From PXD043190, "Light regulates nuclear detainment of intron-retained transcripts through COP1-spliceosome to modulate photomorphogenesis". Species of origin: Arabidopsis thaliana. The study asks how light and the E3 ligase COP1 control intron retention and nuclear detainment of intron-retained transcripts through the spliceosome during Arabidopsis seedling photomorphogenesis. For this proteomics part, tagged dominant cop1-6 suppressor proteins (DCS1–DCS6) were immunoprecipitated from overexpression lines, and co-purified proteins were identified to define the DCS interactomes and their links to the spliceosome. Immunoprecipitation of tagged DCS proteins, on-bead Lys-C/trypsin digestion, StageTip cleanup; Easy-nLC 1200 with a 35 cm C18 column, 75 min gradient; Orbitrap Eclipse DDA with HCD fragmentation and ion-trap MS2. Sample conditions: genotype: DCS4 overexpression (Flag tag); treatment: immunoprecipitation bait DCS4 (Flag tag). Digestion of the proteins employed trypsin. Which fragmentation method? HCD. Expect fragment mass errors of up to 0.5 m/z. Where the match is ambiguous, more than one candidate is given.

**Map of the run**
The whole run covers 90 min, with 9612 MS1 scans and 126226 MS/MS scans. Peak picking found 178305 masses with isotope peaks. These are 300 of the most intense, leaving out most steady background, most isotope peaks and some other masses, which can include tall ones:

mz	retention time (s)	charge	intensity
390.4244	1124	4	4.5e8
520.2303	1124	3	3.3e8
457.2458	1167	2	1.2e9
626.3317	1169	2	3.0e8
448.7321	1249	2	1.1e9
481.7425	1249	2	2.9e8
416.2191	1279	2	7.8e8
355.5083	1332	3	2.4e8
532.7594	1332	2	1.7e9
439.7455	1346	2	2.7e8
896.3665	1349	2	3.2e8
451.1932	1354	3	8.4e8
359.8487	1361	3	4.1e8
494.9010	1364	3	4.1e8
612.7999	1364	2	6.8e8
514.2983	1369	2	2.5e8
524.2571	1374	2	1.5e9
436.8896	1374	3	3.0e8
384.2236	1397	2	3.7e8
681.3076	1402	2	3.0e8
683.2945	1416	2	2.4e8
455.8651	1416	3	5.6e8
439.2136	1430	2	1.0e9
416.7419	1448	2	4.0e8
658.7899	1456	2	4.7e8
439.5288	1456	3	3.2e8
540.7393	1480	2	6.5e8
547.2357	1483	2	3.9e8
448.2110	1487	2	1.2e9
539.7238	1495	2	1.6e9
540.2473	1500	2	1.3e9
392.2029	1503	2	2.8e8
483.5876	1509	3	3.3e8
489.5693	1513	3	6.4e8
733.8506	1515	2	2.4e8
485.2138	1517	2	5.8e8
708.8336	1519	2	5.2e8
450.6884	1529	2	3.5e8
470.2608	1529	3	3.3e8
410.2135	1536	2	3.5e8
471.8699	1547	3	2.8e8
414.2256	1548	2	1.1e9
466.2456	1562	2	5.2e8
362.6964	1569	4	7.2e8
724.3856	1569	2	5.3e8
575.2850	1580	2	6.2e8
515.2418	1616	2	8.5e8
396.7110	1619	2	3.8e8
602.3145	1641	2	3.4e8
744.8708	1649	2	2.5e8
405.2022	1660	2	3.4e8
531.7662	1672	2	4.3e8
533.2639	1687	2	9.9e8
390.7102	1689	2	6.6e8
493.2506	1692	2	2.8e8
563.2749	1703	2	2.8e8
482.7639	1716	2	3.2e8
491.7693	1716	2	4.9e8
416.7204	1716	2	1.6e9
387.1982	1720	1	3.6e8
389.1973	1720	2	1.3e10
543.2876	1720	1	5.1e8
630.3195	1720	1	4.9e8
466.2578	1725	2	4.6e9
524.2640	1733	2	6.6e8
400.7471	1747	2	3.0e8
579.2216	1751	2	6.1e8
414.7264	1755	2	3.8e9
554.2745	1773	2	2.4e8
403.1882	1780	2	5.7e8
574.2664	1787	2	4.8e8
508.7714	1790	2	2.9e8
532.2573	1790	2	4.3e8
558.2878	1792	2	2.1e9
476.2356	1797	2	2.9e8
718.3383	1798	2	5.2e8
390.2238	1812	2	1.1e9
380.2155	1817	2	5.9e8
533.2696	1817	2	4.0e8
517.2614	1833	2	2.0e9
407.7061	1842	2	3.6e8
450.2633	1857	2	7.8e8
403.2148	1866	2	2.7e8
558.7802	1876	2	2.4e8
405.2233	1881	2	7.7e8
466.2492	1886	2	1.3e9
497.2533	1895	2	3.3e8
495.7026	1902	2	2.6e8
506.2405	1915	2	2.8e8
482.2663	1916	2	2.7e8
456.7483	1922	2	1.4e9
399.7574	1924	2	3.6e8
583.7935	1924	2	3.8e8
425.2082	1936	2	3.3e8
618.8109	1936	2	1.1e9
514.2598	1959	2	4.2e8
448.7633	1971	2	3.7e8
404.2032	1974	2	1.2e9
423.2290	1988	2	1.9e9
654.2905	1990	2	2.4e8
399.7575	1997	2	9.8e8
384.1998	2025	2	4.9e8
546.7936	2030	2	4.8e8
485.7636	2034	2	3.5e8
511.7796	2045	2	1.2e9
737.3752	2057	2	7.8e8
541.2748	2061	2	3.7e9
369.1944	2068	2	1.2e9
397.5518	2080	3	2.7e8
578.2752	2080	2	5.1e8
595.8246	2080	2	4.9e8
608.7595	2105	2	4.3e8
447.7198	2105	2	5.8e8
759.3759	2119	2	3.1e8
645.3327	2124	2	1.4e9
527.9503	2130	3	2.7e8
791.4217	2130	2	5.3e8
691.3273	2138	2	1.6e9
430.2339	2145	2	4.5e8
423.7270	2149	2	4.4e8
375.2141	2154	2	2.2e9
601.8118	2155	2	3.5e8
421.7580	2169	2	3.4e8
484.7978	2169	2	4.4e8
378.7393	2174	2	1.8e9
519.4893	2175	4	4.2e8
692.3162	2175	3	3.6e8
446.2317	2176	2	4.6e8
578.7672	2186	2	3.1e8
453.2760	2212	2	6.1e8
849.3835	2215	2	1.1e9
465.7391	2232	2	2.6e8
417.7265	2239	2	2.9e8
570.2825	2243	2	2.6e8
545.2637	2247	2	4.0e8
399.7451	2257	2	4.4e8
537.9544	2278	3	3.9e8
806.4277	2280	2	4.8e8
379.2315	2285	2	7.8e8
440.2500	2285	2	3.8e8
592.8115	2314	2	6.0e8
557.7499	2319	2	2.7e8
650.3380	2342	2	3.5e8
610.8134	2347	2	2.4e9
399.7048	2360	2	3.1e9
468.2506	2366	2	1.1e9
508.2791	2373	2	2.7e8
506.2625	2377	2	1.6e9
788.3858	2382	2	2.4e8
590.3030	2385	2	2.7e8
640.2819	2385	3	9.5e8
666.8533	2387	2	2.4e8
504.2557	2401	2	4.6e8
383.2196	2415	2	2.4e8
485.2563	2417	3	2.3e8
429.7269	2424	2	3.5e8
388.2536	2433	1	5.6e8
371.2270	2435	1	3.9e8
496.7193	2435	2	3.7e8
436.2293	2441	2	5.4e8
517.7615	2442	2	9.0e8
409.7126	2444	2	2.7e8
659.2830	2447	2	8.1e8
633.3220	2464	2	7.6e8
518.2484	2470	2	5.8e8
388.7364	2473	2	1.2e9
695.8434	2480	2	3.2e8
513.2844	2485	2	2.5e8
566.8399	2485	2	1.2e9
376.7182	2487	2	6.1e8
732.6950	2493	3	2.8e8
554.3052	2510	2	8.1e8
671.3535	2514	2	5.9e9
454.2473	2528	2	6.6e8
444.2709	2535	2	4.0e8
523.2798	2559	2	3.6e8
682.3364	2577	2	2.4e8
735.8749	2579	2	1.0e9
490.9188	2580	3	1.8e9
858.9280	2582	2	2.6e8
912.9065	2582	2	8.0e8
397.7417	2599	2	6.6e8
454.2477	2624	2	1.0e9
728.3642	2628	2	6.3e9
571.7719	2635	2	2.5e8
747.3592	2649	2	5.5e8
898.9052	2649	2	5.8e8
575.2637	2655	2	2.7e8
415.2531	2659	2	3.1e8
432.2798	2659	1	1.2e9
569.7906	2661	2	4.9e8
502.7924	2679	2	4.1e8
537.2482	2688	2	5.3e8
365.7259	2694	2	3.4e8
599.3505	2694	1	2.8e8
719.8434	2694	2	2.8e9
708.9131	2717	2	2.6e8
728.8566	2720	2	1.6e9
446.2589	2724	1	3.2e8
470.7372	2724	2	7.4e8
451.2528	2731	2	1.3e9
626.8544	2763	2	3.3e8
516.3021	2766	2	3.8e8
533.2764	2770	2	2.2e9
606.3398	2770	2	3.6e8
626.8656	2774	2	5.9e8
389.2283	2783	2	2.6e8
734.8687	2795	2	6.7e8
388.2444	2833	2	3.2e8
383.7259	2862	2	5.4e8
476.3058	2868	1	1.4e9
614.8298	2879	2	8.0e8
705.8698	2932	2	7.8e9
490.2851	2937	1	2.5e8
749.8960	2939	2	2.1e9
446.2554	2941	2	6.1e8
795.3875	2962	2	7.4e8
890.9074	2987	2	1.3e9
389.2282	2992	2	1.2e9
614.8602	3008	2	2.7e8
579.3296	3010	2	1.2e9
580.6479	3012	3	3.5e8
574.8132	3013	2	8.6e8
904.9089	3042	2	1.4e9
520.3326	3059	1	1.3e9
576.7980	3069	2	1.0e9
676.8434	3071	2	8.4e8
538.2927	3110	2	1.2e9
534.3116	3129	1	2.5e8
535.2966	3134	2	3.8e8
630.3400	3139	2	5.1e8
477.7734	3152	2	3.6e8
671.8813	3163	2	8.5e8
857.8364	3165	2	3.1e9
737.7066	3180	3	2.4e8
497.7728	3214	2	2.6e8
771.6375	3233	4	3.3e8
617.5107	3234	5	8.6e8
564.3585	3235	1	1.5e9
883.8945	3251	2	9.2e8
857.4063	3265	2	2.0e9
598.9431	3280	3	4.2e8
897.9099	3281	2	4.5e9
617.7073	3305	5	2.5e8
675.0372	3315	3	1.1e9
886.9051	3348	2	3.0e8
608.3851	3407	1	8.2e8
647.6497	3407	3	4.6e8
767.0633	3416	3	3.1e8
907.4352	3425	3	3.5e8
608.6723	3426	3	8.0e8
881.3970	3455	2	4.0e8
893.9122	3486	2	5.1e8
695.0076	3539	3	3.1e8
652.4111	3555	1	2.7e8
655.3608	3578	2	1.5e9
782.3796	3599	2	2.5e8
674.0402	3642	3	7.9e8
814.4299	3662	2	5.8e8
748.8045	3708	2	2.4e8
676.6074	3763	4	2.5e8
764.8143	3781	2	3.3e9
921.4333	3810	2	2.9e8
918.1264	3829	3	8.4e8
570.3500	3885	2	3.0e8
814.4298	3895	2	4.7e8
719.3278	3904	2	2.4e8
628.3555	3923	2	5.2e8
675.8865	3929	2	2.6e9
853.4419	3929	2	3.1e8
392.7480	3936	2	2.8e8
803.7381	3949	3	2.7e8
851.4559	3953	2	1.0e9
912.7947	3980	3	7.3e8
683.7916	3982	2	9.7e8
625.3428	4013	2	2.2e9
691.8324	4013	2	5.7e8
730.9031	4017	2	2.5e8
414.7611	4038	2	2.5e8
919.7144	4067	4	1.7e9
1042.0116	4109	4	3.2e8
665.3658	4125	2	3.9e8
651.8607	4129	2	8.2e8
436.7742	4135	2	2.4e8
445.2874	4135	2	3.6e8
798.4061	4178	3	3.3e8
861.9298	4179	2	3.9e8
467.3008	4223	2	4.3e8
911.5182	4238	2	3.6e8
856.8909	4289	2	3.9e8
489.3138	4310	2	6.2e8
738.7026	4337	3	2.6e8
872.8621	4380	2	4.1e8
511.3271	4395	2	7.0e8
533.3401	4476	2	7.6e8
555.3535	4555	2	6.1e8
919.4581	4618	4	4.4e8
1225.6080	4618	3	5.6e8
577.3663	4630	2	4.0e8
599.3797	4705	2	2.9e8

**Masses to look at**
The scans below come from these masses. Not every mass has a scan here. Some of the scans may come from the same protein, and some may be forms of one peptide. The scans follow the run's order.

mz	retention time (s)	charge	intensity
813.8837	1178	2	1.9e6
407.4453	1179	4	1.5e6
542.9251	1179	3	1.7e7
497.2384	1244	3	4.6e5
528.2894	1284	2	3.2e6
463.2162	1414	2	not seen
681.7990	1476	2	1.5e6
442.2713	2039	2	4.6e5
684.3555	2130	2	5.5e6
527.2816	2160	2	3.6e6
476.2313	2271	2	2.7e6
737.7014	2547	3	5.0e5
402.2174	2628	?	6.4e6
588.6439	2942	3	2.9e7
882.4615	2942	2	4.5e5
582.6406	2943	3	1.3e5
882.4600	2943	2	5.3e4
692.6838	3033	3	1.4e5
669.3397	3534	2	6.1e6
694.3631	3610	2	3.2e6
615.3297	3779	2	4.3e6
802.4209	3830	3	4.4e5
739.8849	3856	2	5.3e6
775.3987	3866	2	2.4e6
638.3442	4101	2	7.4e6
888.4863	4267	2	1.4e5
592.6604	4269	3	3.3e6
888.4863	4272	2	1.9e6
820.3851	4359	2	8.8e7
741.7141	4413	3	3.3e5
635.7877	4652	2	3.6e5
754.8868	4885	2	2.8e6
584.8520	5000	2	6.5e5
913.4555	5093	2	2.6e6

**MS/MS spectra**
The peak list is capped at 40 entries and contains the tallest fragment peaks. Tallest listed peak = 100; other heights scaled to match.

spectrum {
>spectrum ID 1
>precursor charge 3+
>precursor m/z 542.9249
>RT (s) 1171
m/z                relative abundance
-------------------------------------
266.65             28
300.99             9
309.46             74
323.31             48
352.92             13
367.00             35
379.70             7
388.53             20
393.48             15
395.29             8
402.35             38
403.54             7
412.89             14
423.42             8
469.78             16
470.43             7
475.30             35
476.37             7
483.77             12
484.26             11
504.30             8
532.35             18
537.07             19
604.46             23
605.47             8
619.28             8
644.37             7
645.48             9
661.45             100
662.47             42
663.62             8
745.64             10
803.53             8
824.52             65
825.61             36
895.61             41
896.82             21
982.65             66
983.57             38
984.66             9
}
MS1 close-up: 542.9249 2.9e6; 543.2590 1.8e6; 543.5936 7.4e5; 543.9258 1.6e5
What it could be: {"HKEHISAYGEGNER": "very strong"}
Interpreted peaks: b5++ or b8+++ (323.31), b6++ (367.00), b7-H2O++ (393.48), b3+ (395.29), b7++ (402.35), y7++ (412.89), y4+ (475.30), y4+ iso1 (476.37), b8++ (483.77), b4+ (532.35), prec-H2O+++ (537.07), y5+ (604.46), y6-NH3+ (644.37), b5+ (645.48), y6+ (661.45), y13++ (745.64), b7+ (803.53), y7+ (824.52), y7+ iso1 (825.61), y8+ (895.61), y9+ (982.65), y9+ iso1 (983.57)

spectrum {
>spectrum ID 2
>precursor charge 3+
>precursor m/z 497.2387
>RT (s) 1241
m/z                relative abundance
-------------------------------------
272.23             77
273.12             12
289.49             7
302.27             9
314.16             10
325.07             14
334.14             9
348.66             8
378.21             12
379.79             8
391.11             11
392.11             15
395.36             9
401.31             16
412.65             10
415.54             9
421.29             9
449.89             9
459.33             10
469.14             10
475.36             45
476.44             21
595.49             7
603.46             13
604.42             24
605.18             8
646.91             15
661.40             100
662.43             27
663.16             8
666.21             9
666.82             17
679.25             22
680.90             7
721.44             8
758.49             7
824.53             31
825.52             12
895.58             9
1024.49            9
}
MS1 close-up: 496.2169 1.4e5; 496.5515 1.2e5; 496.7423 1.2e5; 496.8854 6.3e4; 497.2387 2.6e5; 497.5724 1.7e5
Compared with scan 1, the neutral mass is about 137.06 Da lighter. Recurring here: that scan's y4+, y5+, y6+, y7+ and y8+. Shifted by that mass, divided by the ion's charge: scan 1's b4+ to 395.36 (b3+ here), b7++ to 334.14 (b6++ here), b8++ to 415.54 (b7++ here).
What it could be: {"KEHISAYGEGNER": "very strong"}
Interpreted peaks: b6++ (334.14), b3-NH3+ (378.21), b3+ (395.36), y3-NH3+ (401.31), b7++ (415.54), y4+ (475.36), b5+ (595.49), y5+ (604.42), y6+ (661.40), y6+ iso1 (662.43), y7+ (824.53), y7+ iso1 (825.52), y8+ (895.58)

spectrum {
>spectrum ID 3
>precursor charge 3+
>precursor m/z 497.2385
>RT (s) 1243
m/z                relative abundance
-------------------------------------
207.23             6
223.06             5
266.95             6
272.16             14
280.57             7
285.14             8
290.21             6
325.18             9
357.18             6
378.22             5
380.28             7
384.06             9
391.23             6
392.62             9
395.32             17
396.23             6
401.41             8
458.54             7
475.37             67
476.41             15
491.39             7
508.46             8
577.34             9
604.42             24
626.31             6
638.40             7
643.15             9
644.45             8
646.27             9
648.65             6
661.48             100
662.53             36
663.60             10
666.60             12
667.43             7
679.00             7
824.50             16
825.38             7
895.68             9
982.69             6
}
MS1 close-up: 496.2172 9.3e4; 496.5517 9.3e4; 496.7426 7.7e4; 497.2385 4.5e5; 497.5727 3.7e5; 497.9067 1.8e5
The same precursor as scan 2 and at about the same time. The peaks in common include scan 2's b3+, y4+, y5+, y6+, y7+ and y8+.
What it could be: {"KEHISAYGEGNER": "very strong"}
Interpreted peaks: b3+ (395.32), b3+ iso1 (396.23), y3-NH3+ (401.41), y4+ (475.37), y4+ iso1 (476.41), b4+ (508.46), y5+ (604.42), y6-NH3+ (644.45), y6+ (661.48), y6+ iso1 (662.53), b6+ (666.60), b6+ iso1 (667.43), y7+ (824.50), y7+ iso1 (825.38), y8+ (895.68), y9+ (982.69)

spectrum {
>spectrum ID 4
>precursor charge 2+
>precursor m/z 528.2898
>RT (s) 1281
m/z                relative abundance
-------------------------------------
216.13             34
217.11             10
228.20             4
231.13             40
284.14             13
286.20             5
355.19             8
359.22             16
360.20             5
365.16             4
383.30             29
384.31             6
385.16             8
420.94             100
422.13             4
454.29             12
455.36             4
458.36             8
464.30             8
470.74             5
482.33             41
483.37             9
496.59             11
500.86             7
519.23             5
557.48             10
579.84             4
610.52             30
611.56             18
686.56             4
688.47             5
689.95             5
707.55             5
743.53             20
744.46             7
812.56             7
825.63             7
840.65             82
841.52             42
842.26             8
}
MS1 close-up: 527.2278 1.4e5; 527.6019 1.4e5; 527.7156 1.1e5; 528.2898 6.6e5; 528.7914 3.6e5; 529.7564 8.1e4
What it could be: {"SKPGEVVKPD": "very strong"}
Interpreted peaks: b2+ (216.13), y2+ (231.13), y3+ (359.22), y3+ iso1 (360.20), y8++ (420.94), y4+ (458.36), b5-NH3+ (482.33), b5-NH3+ iso1 (483.37), y5+ (557.48), y6+ (686.56), y7+ (743.53), y7+ iso1 (744.46), b8+ (825.63), y8+ (840.65), y8+ iso1 (841.52)

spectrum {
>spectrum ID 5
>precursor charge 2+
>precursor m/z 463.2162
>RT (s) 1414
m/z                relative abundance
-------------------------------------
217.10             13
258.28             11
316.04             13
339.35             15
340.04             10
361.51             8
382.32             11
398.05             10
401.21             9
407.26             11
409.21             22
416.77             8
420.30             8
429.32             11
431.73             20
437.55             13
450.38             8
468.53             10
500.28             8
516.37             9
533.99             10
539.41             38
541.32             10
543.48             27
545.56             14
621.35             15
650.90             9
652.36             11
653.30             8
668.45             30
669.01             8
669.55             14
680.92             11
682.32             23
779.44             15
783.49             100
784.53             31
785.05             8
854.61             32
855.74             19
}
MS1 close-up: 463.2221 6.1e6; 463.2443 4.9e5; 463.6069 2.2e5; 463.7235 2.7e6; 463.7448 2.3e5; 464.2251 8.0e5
What it could be: {"AADEASSFK": "very strong"}
Interpreted peaks: b3+ (258.28), y4-H2O+ (450.38), y5+ (539.41), y6+ (668.45), b8+ (779.44), y7+ (783.49), y7+ iso1 (784.53), y8+ (854.61), y8+ iso1 (855.74)

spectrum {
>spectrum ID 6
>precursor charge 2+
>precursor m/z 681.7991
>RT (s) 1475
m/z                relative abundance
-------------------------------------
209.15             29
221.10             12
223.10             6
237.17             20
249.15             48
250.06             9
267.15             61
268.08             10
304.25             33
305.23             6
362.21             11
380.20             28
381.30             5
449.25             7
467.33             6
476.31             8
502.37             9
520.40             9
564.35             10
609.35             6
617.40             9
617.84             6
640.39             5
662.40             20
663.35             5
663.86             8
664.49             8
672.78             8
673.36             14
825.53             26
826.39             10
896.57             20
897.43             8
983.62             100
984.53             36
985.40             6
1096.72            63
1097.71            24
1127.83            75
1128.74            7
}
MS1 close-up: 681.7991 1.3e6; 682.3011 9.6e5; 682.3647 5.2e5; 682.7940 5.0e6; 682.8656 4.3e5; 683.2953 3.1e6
What it could be: {"EHISAYGEGN(deam)ER": "strong"}
Interpreted peaks: b2-H2O+ (249.15), b2+ (267.15), y2+ (304.25), b3-H2O+ (362.21), b3+ (380.20), b3+ iso1 (381.30), b4-H2O+ (449.25), b4+ (467.33), y4+ (476.31), b5-H2O+ (520.40), y11++ (617.40), y6+ (662.40), y6+ iso1 (663.35), prec-H2O++ (672.78), y7+ (825.53), y7+ iso1 (826.39), y8+ (896.57), y8+ iso1 (897.43), y9+ (983.62), y9+ iso1 (984.53), y10+ (1096.72), y10+ iso1 (1097.71)

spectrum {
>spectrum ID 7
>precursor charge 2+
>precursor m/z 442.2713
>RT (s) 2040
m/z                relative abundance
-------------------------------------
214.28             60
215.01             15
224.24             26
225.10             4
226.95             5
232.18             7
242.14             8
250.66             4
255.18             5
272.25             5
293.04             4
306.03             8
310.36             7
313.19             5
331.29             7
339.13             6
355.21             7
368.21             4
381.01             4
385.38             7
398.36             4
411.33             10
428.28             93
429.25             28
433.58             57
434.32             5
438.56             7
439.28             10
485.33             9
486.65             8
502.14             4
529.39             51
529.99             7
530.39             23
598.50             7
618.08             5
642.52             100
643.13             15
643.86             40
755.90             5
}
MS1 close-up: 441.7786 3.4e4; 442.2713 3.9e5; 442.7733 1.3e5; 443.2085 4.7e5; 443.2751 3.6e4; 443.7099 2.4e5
What it could be: {"QIITPVGR": "very strong"}
Interpreted peaks: a2+ (214.28), y4++ or y2-NH3+ (215.01), b2-H2O+ (224.24), y2+ (232.18), b2+ (242.14), y3+ (331.29), b3+ (355.21), y4-NH3+ (411.33), y4+ (428.28), y4+ iso1 (429.25), prec-H2O++ (433.58), b4-NH3+ (439.28), y5+ (529.39), y6+ (642.52)

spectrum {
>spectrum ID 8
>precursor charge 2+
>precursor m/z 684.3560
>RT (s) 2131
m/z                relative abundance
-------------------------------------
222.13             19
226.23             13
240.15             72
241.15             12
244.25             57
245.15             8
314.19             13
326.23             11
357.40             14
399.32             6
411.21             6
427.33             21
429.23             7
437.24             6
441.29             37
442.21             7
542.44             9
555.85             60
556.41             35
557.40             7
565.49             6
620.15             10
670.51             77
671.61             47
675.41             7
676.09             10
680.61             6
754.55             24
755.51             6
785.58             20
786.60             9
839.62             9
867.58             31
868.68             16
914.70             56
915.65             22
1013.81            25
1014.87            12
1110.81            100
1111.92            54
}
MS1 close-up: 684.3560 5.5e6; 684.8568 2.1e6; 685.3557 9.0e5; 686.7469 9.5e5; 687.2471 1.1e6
What it could be: {"EKPVEDPSELPK": "very strong"}
Interpreted peaks: y2-H2O+ (226.23), b2-H2O+ (240.15), y2+ (244.25), y3+ (357.40), b4-NH3+ (437.24), y10++ (555.85), b5-H2O+ (565.49), y11++ (620.15), y6+ (670.51), prec-H2O++ (675.41), b6-H2O+ (680.61), y7+ (785.58), y7+ iso1 (786.60), y8+ (914.70), y8+ iso1 (915.65), y9+ (1013.81), y9+ iso1 (1014.87), y10+ (1110.81), y10+ iso1 (1111.92)

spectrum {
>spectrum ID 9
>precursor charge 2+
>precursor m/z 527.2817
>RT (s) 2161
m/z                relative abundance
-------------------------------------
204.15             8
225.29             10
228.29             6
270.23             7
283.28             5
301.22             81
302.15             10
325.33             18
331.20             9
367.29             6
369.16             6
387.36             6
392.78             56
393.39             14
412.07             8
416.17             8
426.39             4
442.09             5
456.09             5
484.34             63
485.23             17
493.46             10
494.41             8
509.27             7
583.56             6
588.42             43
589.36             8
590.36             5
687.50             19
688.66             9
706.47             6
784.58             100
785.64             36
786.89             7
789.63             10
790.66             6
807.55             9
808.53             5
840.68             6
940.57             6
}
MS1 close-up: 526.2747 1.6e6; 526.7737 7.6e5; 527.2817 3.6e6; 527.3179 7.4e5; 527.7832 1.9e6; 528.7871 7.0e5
What it could be: {"LGVPVGDDPGK": "very strong"}
Interpreted peaks: y2+ (204.15), b3+ (270.23), y3-H2O+ (283.28), y3+ (301.22), b4+ (367.29), y8++ (392.78), y4+ (416.17), y6+ (588.42), y6+ iso1 (589.36), y7+ (687.50), y7+ iso1 (688.66), y8+ (784.58), y8+ iso1 (785.64), y10+ (940.57)

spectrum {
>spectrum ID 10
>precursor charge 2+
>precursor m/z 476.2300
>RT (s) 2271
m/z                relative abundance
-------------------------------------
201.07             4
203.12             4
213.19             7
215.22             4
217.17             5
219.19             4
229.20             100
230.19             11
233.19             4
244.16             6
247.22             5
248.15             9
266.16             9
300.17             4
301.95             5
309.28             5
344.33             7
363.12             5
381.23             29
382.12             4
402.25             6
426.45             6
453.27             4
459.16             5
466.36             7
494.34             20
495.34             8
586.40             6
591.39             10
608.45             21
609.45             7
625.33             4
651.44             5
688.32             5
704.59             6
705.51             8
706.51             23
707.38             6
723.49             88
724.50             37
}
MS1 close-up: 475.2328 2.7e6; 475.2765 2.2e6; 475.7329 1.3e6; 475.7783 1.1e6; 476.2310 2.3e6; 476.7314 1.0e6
What it could be: {"HGADLNDPL": "weak", "HGADINDPL": "weak"}
These differ only by I and L, which have the same mass.
Interpreted peaks for the leading candidate: y2+ (229.20), b3-H2O+ (248.15), b3+ (266.16), y3+ (344.33), b4+ (381.23), b4+ iso1 (382.12), b5+ (494.34), b5+ iso1 (495.34), b6-NH3+ (591.39), b6+ (608.45), b6+ iso1 (609.45), b7-H2O+ (705.51), b7-NH3+ (706.51), b7-NH3+ iso1 (707.38), b7+ (723.49), b7+ iso1 (724.50)

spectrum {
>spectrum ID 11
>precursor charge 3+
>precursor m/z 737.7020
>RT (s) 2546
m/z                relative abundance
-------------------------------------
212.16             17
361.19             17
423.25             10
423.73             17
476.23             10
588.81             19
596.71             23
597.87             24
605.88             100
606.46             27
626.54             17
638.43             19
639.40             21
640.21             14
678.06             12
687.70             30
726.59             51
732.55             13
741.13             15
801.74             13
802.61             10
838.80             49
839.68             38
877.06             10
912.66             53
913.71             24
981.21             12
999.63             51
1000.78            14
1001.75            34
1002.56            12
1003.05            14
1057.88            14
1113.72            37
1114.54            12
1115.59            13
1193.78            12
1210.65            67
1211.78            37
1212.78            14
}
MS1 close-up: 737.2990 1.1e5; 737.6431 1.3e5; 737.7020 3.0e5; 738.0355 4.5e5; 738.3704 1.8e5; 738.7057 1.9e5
What it could be: {"VTSKPILVYPNSGESYDADR": "very strong"}
Interpreted peaks: y3+ (361.19), y4+ (476.23), y11++ (605.88), b6+ (626.54), y5+ (639.40), y12++ (687.70), y6+ (726.59), b8+ (838.80), y8+ (912.66), y8+ iso1 (913.71), y9+ (999.63), y9+ iso1 (1000.78), b9+ (1001.75), b9+ iso1 (1002.56), y10+ (1113.72), y10+ iso1 (1114.54), y11+ (1210.65), y11+ iso1 (1211.78)

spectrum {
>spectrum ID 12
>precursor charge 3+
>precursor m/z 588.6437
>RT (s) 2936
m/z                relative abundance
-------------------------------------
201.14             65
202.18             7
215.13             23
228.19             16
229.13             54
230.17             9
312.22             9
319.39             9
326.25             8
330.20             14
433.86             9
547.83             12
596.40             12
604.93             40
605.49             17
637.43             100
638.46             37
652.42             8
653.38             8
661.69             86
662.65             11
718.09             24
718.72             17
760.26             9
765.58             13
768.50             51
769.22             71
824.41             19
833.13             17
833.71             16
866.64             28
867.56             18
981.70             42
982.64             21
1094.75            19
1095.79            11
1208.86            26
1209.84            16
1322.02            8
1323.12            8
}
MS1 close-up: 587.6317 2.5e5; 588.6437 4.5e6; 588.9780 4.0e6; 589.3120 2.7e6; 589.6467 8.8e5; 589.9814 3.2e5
What it could be: {"VETLLNLDTKPYSDR": "very strong"}
Interpreted peaks: b2+ (229.13), y5++ (319.39), b3+ (330.20), y7++ (433.86), y9++ (547.83), y10++ (604.93), y5+ (637.43), y5+ iso1 (638.46), y11++ (661.69), y12++ (718.09), y6+ (765.58), y13++ (768.50), y14++ (833.13), y7+ (866.64), y7+ iso1 (867.56), y8+ (981.70), y8+ iso1 (982.64), y9+ (1094.75), y9+ iso1 (1095.79), y10+ (1208.86), y10+ iso1 (1209.84), y11+ (1322.02), y11+ iso1 (1323.12)

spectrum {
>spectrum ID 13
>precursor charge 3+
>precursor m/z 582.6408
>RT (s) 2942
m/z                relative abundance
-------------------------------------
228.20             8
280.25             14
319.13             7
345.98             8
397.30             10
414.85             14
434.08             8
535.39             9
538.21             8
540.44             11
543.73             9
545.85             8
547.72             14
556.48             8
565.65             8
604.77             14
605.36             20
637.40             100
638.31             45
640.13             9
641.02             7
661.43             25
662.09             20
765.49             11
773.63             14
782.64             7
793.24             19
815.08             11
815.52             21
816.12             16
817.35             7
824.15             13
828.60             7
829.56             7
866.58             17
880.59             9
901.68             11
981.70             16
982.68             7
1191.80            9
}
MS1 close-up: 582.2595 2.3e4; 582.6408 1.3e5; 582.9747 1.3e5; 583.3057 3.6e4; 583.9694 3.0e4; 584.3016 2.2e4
What it could be: {"VET(-h2o)LLNLDTKPYSDR": "weak", "VE(-h2o)TLLNLDTKPYSDR": "weak"}
Localization is not certain.
Interpreted peaks for the leading candidate: y5++ (319.13), y7++ (434.08), y4+ (540.44), y9++ (547.72), y10++ (604.77), y5+ (637.40), y5+ iso1 (638.31), y11++ (661.43), y6+ (765.49), y14-H2O++ (815.08), y14++ (824.15), y7+ (866.58), b8+ (880.59), b9+ (981.70), b9+ iso1 (982.68)

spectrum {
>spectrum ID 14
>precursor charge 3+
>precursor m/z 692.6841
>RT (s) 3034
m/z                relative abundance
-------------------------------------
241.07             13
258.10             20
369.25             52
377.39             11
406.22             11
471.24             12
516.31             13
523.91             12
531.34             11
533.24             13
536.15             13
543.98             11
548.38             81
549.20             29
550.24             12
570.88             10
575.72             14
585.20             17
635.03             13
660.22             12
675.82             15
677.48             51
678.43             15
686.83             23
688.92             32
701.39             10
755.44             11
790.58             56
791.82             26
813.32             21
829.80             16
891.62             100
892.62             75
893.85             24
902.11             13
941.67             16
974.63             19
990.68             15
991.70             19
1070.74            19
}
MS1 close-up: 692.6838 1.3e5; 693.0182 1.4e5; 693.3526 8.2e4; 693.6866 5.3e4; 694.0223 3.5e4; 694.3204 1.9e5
What it could be: {"QEQFKPAEQVTLEPFER": "very strong"}
Interpreted peaks: b2+ (258.10), b3-NH3+ (369.25), b4-NH3+ (516.31), b4+ (533.24), b9++ (543.98), y4+ (548.38), y4+ iso1 (549.20), b11-H2O++ (635.03), y11++ (660.22), y5+ (677.48), y5+ iso1 (678.43), prec-H2O+++ (686.83), y6+ (790.58), y7+ (891.62), y16++ (974.63), y8+ (990.68)

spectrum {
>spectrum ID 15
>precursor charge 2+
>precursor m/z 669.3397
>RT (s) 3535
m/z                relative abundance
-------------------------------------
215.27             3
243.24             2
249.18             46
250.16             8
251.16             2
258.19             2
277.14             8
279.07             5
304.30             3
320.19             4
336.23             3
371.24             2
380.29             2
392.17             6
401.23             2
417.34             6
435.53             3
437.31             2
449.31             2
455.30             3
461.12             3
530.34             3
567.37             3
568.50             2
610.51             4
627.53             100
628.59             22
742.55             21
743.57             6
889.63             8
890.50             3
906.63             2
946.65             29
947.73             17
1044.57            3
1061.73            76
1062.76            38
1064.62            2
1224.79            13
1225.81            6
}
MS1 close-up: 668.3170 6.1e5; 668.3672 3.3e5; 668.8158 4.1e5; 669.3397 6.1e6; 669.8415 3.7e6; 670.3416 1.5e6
What it could be: {"LYDGFDPILER": "very strong"}
Interpreted peaks: a2+ (249.18), b2+ (277.14), y2+ (304.30), b3+ (392.17), y3+ (417.34), b4+ (449.31), y4+ (530.34), y5-NH3+ (610.51), y5+ (627.53), y5+ iso1 (628.59), y6+ (742.55), y6+ iso1 (743.57), y7+ (889.63), y7+ iso1 (890.50), y8+ (946.65), y8+ iso1 (947.73), y9-NH3+ (1044.57), y9+ (1061.73), y9+ iso1 (1062.76), y10+ (1224.79), y10+ iso1 (1225.81)

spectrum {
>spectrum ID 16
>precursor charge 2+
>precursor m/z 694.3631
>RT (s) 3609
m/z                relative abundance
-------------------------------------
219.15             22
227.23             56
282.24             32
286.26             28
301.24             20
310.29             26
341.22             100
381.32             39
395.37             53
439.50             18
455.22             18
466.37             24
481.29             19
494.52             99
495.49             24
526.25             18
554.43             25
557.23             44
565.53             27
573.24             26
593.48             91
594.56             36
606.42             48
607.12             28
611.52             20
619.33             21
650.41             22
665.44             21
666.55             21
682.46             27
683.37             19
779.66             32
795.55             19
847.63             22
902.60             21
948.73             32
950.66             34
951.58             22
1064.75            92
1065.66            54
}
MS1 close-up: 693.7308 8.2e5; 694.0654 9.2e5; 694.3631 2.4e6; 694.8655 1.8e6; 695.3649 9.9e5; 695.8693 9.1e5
What it could be: {"VPIALVGENGNFAS": "very strong"}
Interpreted peaks: a3+ (282.24), b3+ (310.29), b4+ (381.32), a5+ (466.37), b5+ (494.52), a6+ (565.53), b6+ (593.48), b6+ iso1 (594.56), b7+ (650.41), b8+ (779.66), y8+ (795.55), b10+ (950.66), b10+ iso1 (951.58), b11+ (1064.75), b11+ iso1 (1065.66)

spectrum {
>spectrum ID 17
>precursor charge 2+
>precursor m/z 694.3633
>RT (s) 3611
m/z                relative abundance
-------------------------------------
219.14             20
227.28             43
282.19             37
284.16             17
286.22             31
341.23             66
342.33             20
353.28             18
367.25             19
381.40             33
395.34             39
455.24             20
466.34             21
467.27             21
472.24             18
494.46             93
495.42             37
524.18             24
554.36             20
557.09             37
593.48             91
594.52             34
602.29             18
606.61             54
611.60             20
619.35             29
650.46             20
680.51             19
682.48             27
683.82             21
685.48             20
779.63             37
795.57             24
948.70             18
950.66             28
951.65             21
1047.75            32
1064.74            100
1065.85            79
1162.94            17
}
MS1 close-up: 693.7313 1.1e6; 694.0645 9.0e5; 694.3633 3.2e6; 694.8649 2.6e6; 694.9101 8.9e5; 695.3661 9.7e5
The same precursor as scan 16 and at about the same time. Shared peaks include that scan's b4+, b5+, b6+, b7+, b8+, b10+, b11+ and y8+.
What it could be: {"VPIALVGENGNFAS": "very strong"}
Interpreted peaks: b4+ (381.40), b5+ (494.46), b6+ (593.48), b6+ iso1 (594.52), b7+ (650.46), prec-H2O++ (685.48), b8+ (779.63), y8+ (795.57), b10+ (950.66), b10+ iso1 (951.65), b11+ (1064.74), b11+ iso1 (1065.85)

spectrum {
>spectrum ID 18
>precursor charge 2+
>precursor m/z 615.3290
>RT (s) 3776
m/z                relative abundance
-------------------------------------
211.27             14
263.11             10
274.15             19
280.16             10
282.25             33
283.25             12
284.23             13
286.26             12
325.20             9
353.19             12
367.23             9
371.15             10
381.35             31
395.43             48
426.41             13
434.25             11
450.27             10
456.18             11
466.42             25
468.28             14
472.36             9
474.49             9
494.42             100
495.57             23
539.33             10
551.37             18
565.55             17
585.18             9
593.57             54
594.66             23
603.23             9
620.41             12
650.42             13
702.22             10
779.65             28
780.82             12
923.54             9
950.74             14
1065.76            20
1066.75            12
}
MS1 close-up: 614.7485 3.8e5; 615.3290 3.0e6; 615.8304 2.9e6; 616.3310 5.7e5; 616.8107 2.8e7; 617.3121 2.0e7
Relative to scan 16, this peptide measures about 158.07 Da lighter. Recurring here: scan 16's b4+, b5+, b6+, b7+, b8+ and b10+.
What it could be: {"VPIALVGENGNF": "very strong"}
Interpreted peaks: y2+ (280.16), a3+ (282.25), b4+ (381.35), y4-NH3+ (434.25), a5+ (466.42), b5+ (494.42), b5+ iso1 (495.57), b6+ (593.57), b6+ iso1 (594.66), y6-NH3+ (620.41), b7+ (650.42), b8+ (779.65), b8+ iso1 (780.82), b10+ (950.74)

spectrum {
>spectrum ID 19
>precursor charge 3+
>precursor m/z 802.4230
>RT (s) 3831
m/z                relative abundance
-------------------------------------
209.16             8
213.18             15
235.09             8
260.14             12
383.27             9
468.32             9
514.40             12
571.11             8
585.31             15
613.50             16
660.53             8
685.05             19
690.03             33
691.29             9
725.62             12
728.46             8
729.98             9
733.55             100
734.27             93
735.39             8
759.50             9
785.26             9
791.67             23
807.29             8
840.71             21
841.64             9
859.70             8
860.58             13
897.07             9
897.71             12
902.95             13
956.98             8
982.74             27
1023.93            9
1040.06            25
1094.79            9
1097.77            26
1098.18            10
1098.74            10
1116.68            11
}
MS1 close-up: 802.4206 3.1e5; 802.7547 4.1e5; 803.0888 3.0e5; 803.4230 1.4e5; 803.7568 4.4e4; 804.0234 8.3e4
What it could be: {"VLDN(deam)GLLVDPHDQQSISEALLK": "moderate"}
Interpreted peaks: b2+ (213.18), y2+ (260.14), b6+ (613.50), y6+ (660.53), y12++ (685.05), y13++ (733.55), y15++ (840.71), y8+ (860.58), y16++ (897.07), y10+ (1116.68)

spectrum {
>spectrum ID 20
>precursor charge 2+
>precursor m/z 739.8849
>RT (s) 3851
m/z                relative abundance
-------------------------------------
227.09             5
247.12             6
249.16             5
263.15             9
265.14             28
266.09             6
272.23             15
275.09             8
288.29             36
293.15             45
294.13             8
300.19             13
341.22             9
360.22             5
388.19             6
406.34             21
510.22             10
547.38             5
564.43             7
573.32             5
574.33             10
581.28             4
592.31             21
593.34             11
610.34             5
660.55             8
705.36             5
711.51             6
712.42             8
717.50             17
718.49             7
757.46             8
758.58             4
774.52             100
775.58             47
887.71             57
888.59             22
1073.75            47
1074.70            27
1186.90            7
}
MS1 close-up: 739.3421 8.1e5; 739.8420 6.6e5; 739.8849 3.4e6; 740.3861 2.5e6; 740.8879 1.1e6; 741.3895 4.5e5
What it could be: {"EYIWIGGSGIDLR": "very strong"}
Interpreted peaks: a2+ (265.14), b2-H2O+ (275.09), y2+ (288.29), b2+ (293.15), b3-H2O+ (388.19), b3+ (406.34), a4+ (564.43), y5+ (573.32), b4-H2O+ (574.33), b4+ (592.31), y6+ (660.55), b5+ (705.36), y7+ (717.50), y7+ iso1 (718.49), y8-NH3+ (757.46), y8-NH3+ iso1 (758.58), y8+ (774.52), y8+ iso1 (775.58), y9+ (887.71), y10+ (1073.75), y10+ iso1 (1074.70), y11+ (1186.90)

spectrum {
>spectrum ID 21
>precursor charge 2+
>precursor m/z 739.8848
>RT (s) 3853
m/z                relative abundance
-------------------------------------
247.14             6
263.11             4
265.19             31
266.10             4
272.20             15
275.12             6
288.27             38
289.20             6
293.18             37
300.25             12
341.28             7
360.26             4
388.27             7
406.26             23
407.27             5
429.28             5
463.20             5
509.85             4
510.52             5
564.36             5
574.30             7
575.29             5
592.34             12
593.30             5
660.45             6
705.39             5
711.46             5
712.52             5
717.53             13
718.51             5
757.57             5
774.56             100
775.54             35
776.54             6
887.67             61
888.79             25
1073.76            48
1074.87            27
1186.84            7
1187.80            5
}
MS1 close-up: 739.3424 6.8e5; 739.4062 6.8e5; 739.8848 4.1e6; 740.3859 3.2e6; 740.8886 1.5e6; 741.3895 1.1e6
The same precursor as scan 20 and at about the same time. Recurring here: that scan's b5+, y2+, y6+, y7+, y8+, y9+, y10+ and y11+.
What it could be: {"EYIWIGGSGIDLR": "very strong"}
Interpreted peaks: a2+ (265.19), b2-H2O+ (275.12), y2+ (288.27), b2+ (293.18), b3-H2O+ (388.27), b3+ (406.26), b3+ iso1 (407.27), a4+ (564.36), b4-H2O+ (574.30), b4+ (592.34), b4+ iso1 (593.30), y6+ (660.45), b5+ (705.39), y7+ (717.53), y7+ iso1 (718.51), y8-NH3+ (757.57), y8+ (774.56), y8+ iso1 (775.54), y9+ (887.67), y9+ iso1 (888.79), y10+ (1073.76), y10+ iso1 (1074.87), y11+ (1186.84), y11+ iso1 (1187.80)

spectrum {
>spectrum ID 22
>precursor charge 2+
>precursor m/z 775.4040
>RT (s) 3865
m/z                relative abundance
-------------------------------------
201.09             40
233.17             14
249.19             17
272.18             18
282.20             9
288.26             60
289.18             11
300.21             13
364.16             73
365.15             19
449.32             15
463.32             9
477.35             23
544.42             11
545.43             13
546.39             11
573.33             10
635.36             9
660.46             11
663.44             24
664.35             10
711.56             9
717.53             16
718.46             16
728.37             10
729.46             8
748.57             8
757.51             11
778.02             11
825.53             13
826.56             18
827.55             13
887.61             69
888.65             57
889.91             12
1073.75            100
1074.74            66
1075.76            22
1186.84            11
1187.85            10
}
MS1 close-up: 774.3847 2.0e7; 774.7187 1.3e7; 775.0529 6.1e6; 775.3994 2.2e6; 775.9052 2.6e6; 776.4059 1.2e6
Relative to scan 20, this peptide measures about 71.04 Da heavier. Recurring here: scan 20's y2+, y5+, y6+, y7+, y9+, y10+ and y11+. Moved by the same mass: scan 20's b2+ to 364.16 (b3+ here), b3+ to 477.35 (b4+ here), b4+ to 663.44 (b5+ here).
What it could be: {"AEYIWIGGSGIDLR": "very strong"}
Interpreted peaks: b2+ (201.09), y2+ (288.26), b3+ (364.16), b3+ iso1 (365.15), a4+ (449.32), b4+ (477.35), y5+ (573.33), a5+ (635.36), y6+ (660.46), b5+ (663.44), b5+ iso1 (664.35), y7+ (717.53), a6+ (748.57), y8-NH3+ (757.51), y9+ (887.61), y10+ (1073.75), y10+ iso1 (1074.74), y11+ (1186.84), y11+ iso1 (1187.85)

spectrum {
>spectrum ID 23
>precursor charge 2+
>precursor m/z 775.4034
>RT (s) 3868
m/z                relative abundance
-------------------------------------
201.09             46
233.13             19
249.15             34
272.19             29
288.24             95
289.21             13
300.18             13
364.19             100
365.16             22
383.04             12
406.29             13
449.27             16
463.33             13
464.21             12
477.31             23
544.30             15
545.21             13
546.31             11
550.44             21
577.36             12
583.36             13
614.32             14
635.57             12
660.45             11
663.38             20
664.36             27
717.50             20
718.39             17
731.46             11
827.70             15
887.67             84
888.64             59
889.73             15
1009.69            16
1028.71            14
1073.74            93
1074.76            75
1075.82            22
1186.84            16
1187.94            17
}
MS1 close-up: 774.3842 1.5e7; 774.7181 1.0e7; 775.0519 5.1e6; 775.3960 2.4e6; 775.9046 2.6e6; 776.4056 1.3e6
Same precursor as scan 22 and at about the same time. The peaks in common include scan 22's b4+, b5+, y2+, y6+, y7+, y9+, y10+ and y11+.
What it could be: {"AEYIWIGGSGIDLR": "very strong"}
Interpreted peaks: b2+ (201.09), y2+ (288.24), b3+ (364.19), b3+ iso1 (365.16), a4+ (449.27), b4+ (477.31), y6+ (660.45), b5+ (663.38), y7+ (717.50), y9+ (887.67), y9+ iso1 (888.64), y10+ (1073.74), y10+ iso1 (1074.76), y11+ (1186.84)

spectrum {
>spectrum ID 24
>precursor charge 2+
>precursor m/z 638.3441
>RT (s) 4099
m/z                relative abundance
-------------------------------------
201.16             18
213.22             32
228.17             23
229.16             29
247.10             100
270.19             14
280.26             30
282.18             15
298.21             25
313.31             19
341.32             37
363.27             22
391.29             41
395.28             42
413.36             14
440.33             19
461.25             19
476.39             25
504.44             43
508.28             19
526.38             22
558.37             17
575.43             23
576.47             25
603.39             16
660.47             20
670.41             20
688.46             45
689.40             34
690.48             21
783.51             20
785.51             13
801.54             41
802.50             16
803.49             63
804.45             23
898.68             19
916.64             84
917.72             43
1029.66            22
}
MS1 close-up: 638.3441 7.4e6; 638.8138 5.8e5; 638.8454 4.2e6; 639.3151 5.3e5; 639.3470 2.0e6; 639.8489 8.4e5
What it could be: {"IDPSIYGGLIVE": "very strong"}
Interpreted peaks: a2+ (201.16), b2+ (229.16), y2+ (247.10), a3+ (298.21), b4-H2O+ (395.28), b4+ (413.36), b5-H2O+ (508.28), b5+ (526.38), b8-H2O+ (785.51), b8+ (803.49), b8+ iso1 (804.45), b9+ (916.64), b9+ iso1 (917.72), b10+ (1029.66)

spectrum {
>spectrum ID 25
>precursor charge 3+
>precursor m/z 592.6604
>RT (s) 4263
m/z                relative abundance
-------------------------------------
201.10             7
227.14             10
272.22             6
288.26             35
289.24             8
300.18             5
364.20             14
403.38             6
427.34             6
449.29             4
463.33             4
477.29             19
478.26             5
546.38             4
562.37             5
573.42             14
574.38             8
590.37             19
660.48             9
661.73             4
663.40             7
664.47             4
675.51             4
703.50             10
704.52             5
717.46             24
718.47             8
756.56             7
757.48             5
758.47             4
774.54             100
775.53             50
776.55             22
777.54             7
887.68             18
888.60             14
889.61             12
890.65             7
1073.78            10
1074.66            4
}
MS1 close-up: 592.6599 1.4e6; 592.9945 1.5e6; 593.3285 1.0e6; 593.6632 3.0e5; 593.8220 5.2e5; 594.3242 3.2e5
Compared with scan 22, this peptide measures about 226.17 Da heavier. Shared peaks include scan 22's y2+, y5+, y6+, y7+, y9+ and y10+. Shifted by that mass: scan 22's b2+ to 427.34 (b4+ here), b3+ to 590.37 (b5+ here), b4+ to 703.50 (b6+ here).
What it could be: {"IIAEYIWIGGSGIDLR": "very strong"}
Interpreted peaks: b2+ (227.14), y2+ (288.26), y3+ (403.38), b4+ (427.34), y5+ (573.42), b5+ (590.37), y6+ (660.48), b6+ (703.50), b6+ iso1 (704.52), y7+ (717.46), y7+ iso1 (718.47), y8-H2O+ (756.56), y8+ (774.54), y9+ (887.68), y10+ (1073.78), y10+ iso1 (1074.66)

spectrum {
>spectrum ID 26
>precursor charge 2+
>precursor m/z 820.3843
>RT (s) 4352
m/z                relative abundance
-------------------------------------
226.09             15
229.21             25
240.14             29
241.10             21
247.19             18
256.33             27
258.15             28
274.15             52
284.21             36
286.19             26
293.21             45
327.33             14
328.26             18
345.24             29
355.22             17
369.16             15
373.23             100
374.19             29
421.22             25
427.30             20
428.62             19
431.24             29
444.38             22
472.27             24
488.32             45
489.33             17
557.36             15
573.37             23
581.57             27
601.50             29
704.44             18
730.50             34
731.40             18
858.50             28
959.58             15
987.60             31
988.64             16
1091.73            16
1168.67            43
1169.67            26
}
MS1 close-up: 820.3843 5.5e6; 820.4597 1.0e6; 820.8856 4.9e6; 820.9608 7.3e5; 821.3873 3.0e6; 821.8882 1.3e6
What it could be: {"VSGEVPWFGIEQEY": "very weak"}
Interpreted peaks: b3-H2O+ (226.09), y2-H2O+ (293.21), a4+ (345.24), b4-H2O+ (355.22), b4+ (373.23), b4+ iso1 (374.19), y3-H2O+ (421.22), a5+ (444.38), b5+ (472.27), b9+ (959.58), y9+ (1168.67), y9+ iso1 (1169.67)

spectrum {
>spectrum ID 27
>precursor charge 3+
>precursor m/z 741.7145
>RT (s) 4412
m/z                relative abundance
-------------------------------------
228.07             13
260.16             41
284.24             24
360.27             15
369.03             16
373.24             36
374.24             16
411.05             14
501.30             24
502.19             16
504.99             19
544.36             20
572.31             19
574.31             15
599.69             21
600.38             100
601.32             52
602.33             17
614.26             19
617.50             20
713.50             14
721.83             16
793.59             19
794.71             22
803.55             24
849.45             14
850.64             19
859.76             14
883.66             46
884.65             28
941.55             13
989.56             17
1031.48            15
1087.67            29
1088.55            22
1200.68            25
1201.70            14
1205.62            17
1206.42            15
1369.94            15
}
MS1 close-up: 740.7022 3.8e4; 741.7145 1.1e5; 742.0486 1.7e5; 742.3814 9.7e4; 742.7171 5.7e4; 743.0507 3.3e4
What it could be: {"KVSGEVPWFGIEQEYTLLQ": "very strong"}
Interpreted peaks: b2+ (228.07), y2+ (260.16), y3+ (373.24), b5+ (501.30), b10++ (544.36), b6+ (600.38), b6+ iso1 (601.32), b8+ (883.66), b8+ iso1 (884.65), b10+ (1087.67), b10+ iso1 (1088.55), b11+ (1200.68), b11+ iso1 (1201.70)

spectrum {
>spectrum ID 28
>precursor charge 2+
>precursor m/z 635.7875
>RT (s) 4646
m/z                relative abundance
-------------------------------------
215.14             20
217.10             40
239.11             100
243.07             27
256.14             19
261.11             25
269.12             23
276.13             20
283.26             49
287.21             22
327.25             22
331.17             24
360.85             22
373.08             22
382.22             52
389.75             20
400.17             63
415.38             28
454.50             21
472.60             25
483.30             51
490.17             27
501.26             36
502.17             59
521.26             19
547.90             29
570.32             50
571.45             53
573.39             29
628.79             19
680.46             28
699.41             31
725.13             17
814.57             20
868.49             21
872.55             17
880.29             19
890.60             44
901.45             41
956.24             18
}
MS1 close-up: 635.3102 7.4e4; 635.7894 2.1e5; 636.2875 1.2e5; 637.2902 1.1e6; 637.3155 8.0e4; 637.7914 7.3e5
What it could be: unassigned

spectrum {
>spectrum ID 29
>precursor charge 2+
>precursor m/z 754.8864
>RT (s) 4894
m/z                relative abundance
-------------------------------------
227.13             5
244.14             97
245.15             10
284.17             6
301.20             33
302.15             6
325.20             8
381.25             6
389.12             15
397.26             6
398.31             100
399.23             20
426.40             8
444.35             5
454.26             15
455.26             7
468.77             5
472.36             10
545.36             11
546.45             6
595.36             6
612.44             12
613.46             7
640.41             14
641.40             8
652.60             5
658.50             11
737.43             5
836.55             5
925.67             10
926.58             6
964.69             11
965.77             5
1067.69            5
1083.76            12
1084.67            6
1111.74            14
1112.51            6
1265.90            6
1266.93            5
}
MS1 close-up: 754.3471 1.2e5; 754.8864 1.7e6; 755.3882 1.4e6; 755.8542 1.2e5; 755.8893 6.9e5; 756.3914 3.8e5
What it could be: {"WPLGWPVGAFPGPQ": "very strong"}
Interpreted peaks: y2-NH3+ (227.13), y2+ (244.14), y3+ (301.20), y4-NH3+ (381.25), b3+ (397.26), y4+ (398.31), y4+ iso1 (399.23), a4+ (426.40), b4+ (454.26), y5+ (545.36), a5+ (612.44), b5+ (640.41), b5+ iso1 (641.40), b6+ (737.43), b7+ (836.55), b9+ (964.69), b9+ iso1 (965.77), a10+ (1083.76), b10+ (1111.74), b12+ (1265.90), b12+ iso1 (1266.93)

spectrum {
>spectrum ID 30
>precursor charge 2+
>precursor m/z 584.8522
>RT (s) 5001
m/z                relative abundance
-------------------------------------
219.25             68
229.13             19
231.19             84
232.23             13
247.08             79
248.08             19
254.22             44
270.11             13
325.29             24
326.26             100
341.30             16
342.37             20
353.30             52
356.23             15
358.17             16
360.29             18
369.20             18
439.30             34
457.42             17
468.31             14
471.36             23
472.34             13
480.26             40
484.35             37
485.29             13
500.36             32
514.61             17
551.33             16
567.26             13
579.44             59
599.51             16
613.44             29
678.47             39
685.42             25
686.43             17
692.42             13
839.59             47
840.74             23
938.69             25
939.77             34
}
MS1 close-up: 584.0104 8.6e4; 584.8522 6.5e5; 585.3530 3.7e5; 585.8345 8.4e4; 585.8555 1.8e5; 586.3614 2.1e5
What it could be: {"VFLPIDPGVVL": "very strong"}
Interpreted peaks: a2+ (219.25), b2-H2O+ (229.13), y2+ (231.19), b2+ (247.08), b3-H2O+ (342.37), b3+ (360.29), y4-H2O+ (369.20), b4-H2O+ (439.30), b4+ (457.42), y5+ (484.35), y5+ iso1 (485.29), y6+ (599.51), b6+ (685.42), b8+ (839.59), b8+ iso1 (840.74), b9+ (938.69)

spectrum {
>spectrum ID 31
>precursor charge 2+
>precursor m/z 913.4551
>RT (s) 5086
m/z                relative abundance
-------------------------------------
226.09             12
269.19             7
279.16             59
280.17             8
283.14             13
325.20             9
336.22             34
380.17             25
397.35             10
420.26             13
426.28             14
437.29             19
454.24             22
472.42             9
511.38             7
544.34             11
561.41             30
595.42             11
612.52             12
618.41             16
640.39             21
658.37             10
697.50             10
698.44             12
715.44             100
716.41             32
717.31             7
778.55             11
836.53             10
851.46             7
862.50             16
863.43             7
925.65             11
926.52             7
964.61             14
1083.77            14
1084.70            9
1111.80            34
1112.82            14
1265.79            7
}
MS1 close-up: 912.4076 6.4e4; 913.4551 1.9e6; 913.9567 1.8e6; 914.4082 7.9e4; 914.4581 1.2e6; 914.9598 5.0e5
Against scan 29, this peptide measures about 317.14 Da heavier. Shared peaks include that scan's b3+, b4+, b5+, b7+, b9+, b10+ and b12+. Moved by the same mass: scan 29's y2+ to 561.41 (y5+ here), y3+ to 618.41 (y6+ here), y4+ to 715.44 (y7+ here), y5+ to 862.50 (y8+ here).
What it could be: {"WPLGWPVGAFPGPQGPY": "very strong"}
Interpreted peaks: y2+ (279.16), y3+ (336.22), b3+ (397.35), a4+ (426.28), b4-NH3+ (437.29), b4+ (454.24), y5-NH3+ (544.34), y5+ (561.41), y6+ (618.41), b5+ (640.39), y7-H2O+ (697.50), y7-NH3+ (698.44), y7+ (715.44), y7+ iso1 (716.41), b7+ (836.53), y8+ (862.50), y8+ iso1 (863.43), b9+ (964.61), b10+ (1111.80), b10+ iso1 (1112.82), b12+ (1265.79)

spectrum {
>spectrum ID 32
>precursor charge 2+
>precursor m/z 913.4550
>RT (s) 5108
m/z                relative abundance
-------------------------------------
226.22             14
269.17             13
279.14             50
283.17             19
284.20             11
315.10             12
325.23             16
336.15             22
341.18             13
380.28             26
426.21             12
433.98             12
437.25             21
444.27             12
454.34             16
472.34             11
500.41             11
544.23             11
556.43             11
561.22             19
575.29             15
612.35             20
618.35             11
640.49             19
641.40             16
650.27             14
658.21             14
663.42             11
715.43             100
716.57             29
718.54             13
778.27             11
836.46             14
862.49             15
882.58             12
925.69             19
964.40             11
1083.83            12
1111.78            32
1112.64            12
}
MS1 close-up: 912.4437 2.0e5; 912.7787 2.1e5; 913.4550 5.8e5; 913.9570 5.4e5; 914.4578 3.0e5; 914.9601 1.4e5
The same precursor as scan 31 and at about the same time. The peaks in common include that scan's b9+, b10+, y2+, y3+, y5+, y6+, y7+ and y8+.
What it could be: {"WPLGWPVGAFPGPQGPY": "very strong"}
Interpreted peaks: y2+ (279.14), y3+ (336.15), a4+ (426.21), b4+ (454.34), y5-NH3+ (544.23), y5+ (561.22), a5+ (612.35), y6+ (618.35), b5+ (640.49), y7+ (715.43), y7+ iso1 (716.57), b7+ (836.46), y8+ (862.49), b9+ (964.40), b10+ (1111.78), b10+ iso1 (1112.64)

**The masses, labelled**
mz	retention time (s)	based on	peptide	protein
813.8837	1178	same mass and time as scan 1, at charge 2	HKEHISAYGEGNER	GLN2 (or a close relative)
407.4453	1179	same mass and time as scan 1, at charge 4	HKEHISAYGEGNER	GLN2 (or a close relative)
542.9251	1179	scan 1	HKEHISAYGEGNER	GLN2 (or a close relative)
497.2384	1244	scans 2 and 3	KEHISAYGEGNER	GLN2 (or a close relative)
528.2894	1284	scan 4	SKPGEVVKPD	ATJ2
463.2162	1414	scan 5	AADEASSFK	ARO2
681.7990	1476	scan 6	EHISAYGEGN(deam)ER	GLN2 (or a close relative)
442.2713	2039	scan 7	QIITPVGR	ATE1
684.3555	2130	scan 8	EKPVEDPSELPK	GLN2
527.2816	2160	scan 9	LGVPVGDDPGK	hypothetical protein (A0A7G2F241)
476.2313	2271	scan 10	HGADLNDPL (I or L uncertain)	hypothetical protein (A0A7G2EX61) (or a close relative)
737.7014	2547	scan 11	VTSKPILVYPNSGESYDADR	hypothetical protein (A0A7G2EX61)
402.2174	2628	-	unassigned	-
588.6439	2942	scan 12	VETLLNLDTKPYSDR	GLN2
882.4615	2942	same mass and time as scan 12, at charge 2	VETLLNLDTKPYSDR	GLN2
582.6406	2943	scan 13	VET(-h2o)LLNLDTKPYSDR (site uncertain)	GLN2
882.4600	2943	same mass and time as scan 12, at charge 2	VETLLNLDTKPYSDR	GLN2
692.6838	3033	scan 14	QEQFKPAEQVTLEPFER	FIB1 (or a close relative)
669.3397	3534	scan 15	LYDGFDPILER	SPS1
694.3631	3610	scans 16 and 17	VPIALVGENGNFAS	At5g13450
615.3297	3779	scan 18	VPIALVGENGNF	At5g13450
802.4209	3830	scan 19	VLDN(deam)GLLVDPHDQQSISEALLK (uncertain)	SPS1, if the peptide is right
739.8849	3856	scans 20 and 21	EYIWIGGSGIDLR	GLN2
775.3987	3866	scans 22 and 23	AEYIWIGGSGIDLR	GLN2
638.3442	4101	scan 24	IDPSIYGGLIVE	At5g13450
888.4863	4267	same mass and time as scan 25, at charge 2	IIAEYIWIGGSGIDLR	GLN2
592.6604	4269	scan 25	IIAEYIWIGGSGIDLR	GLN2
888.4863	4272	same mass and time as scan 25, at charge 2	IIAEYIWIGGSGIDLR	GLN2
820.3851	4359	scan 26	VSGEVPWFGIEQEY (only a guess)	GLN2, if the peptide is right
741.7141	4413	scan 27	KVSGEVPWFGIEQEYTLLQ	GLN2
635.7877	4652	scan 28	unassigned	-
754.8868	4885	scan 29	WPLGWPVGAFPGPQ	GLN2
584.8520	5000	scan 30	VFLPIDPGVVL	HCF136
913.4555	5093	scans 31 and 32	WPLGWPVGAFPGPQGPY	GLN2

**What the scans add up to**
- Scans 1, 2, 3, 6, 8, 12, 13, 20, 21, 22, 23, 25, 27, 29, 31 and 32: 11 peptides of Glutamine synthetase, chloroplastic/mitochondrial (GLN2, Q43127). These scans cover residues 62-92, 99-110, 176-194, 199-215 and 335-348 of its 430 residues. 3 of the peptides could also come from a close relative. Scan 26 may belong here too.
- Scans 10 and 11: 2 peptides of hypothetical protein (AT9943_LOCUS14375, A0A7G2EX61). These scans cover residues 448-456 and 676-695 of its 748 residues. 1 of the peptides could also come from a close relative.
- Scans 16, 17, 18 and 24: 3 peptides of ATP synthase subunit O, mitochondrial (At5g13450, Q96251). These scans cover residues 49-62 and 197-208 of its 238 residues.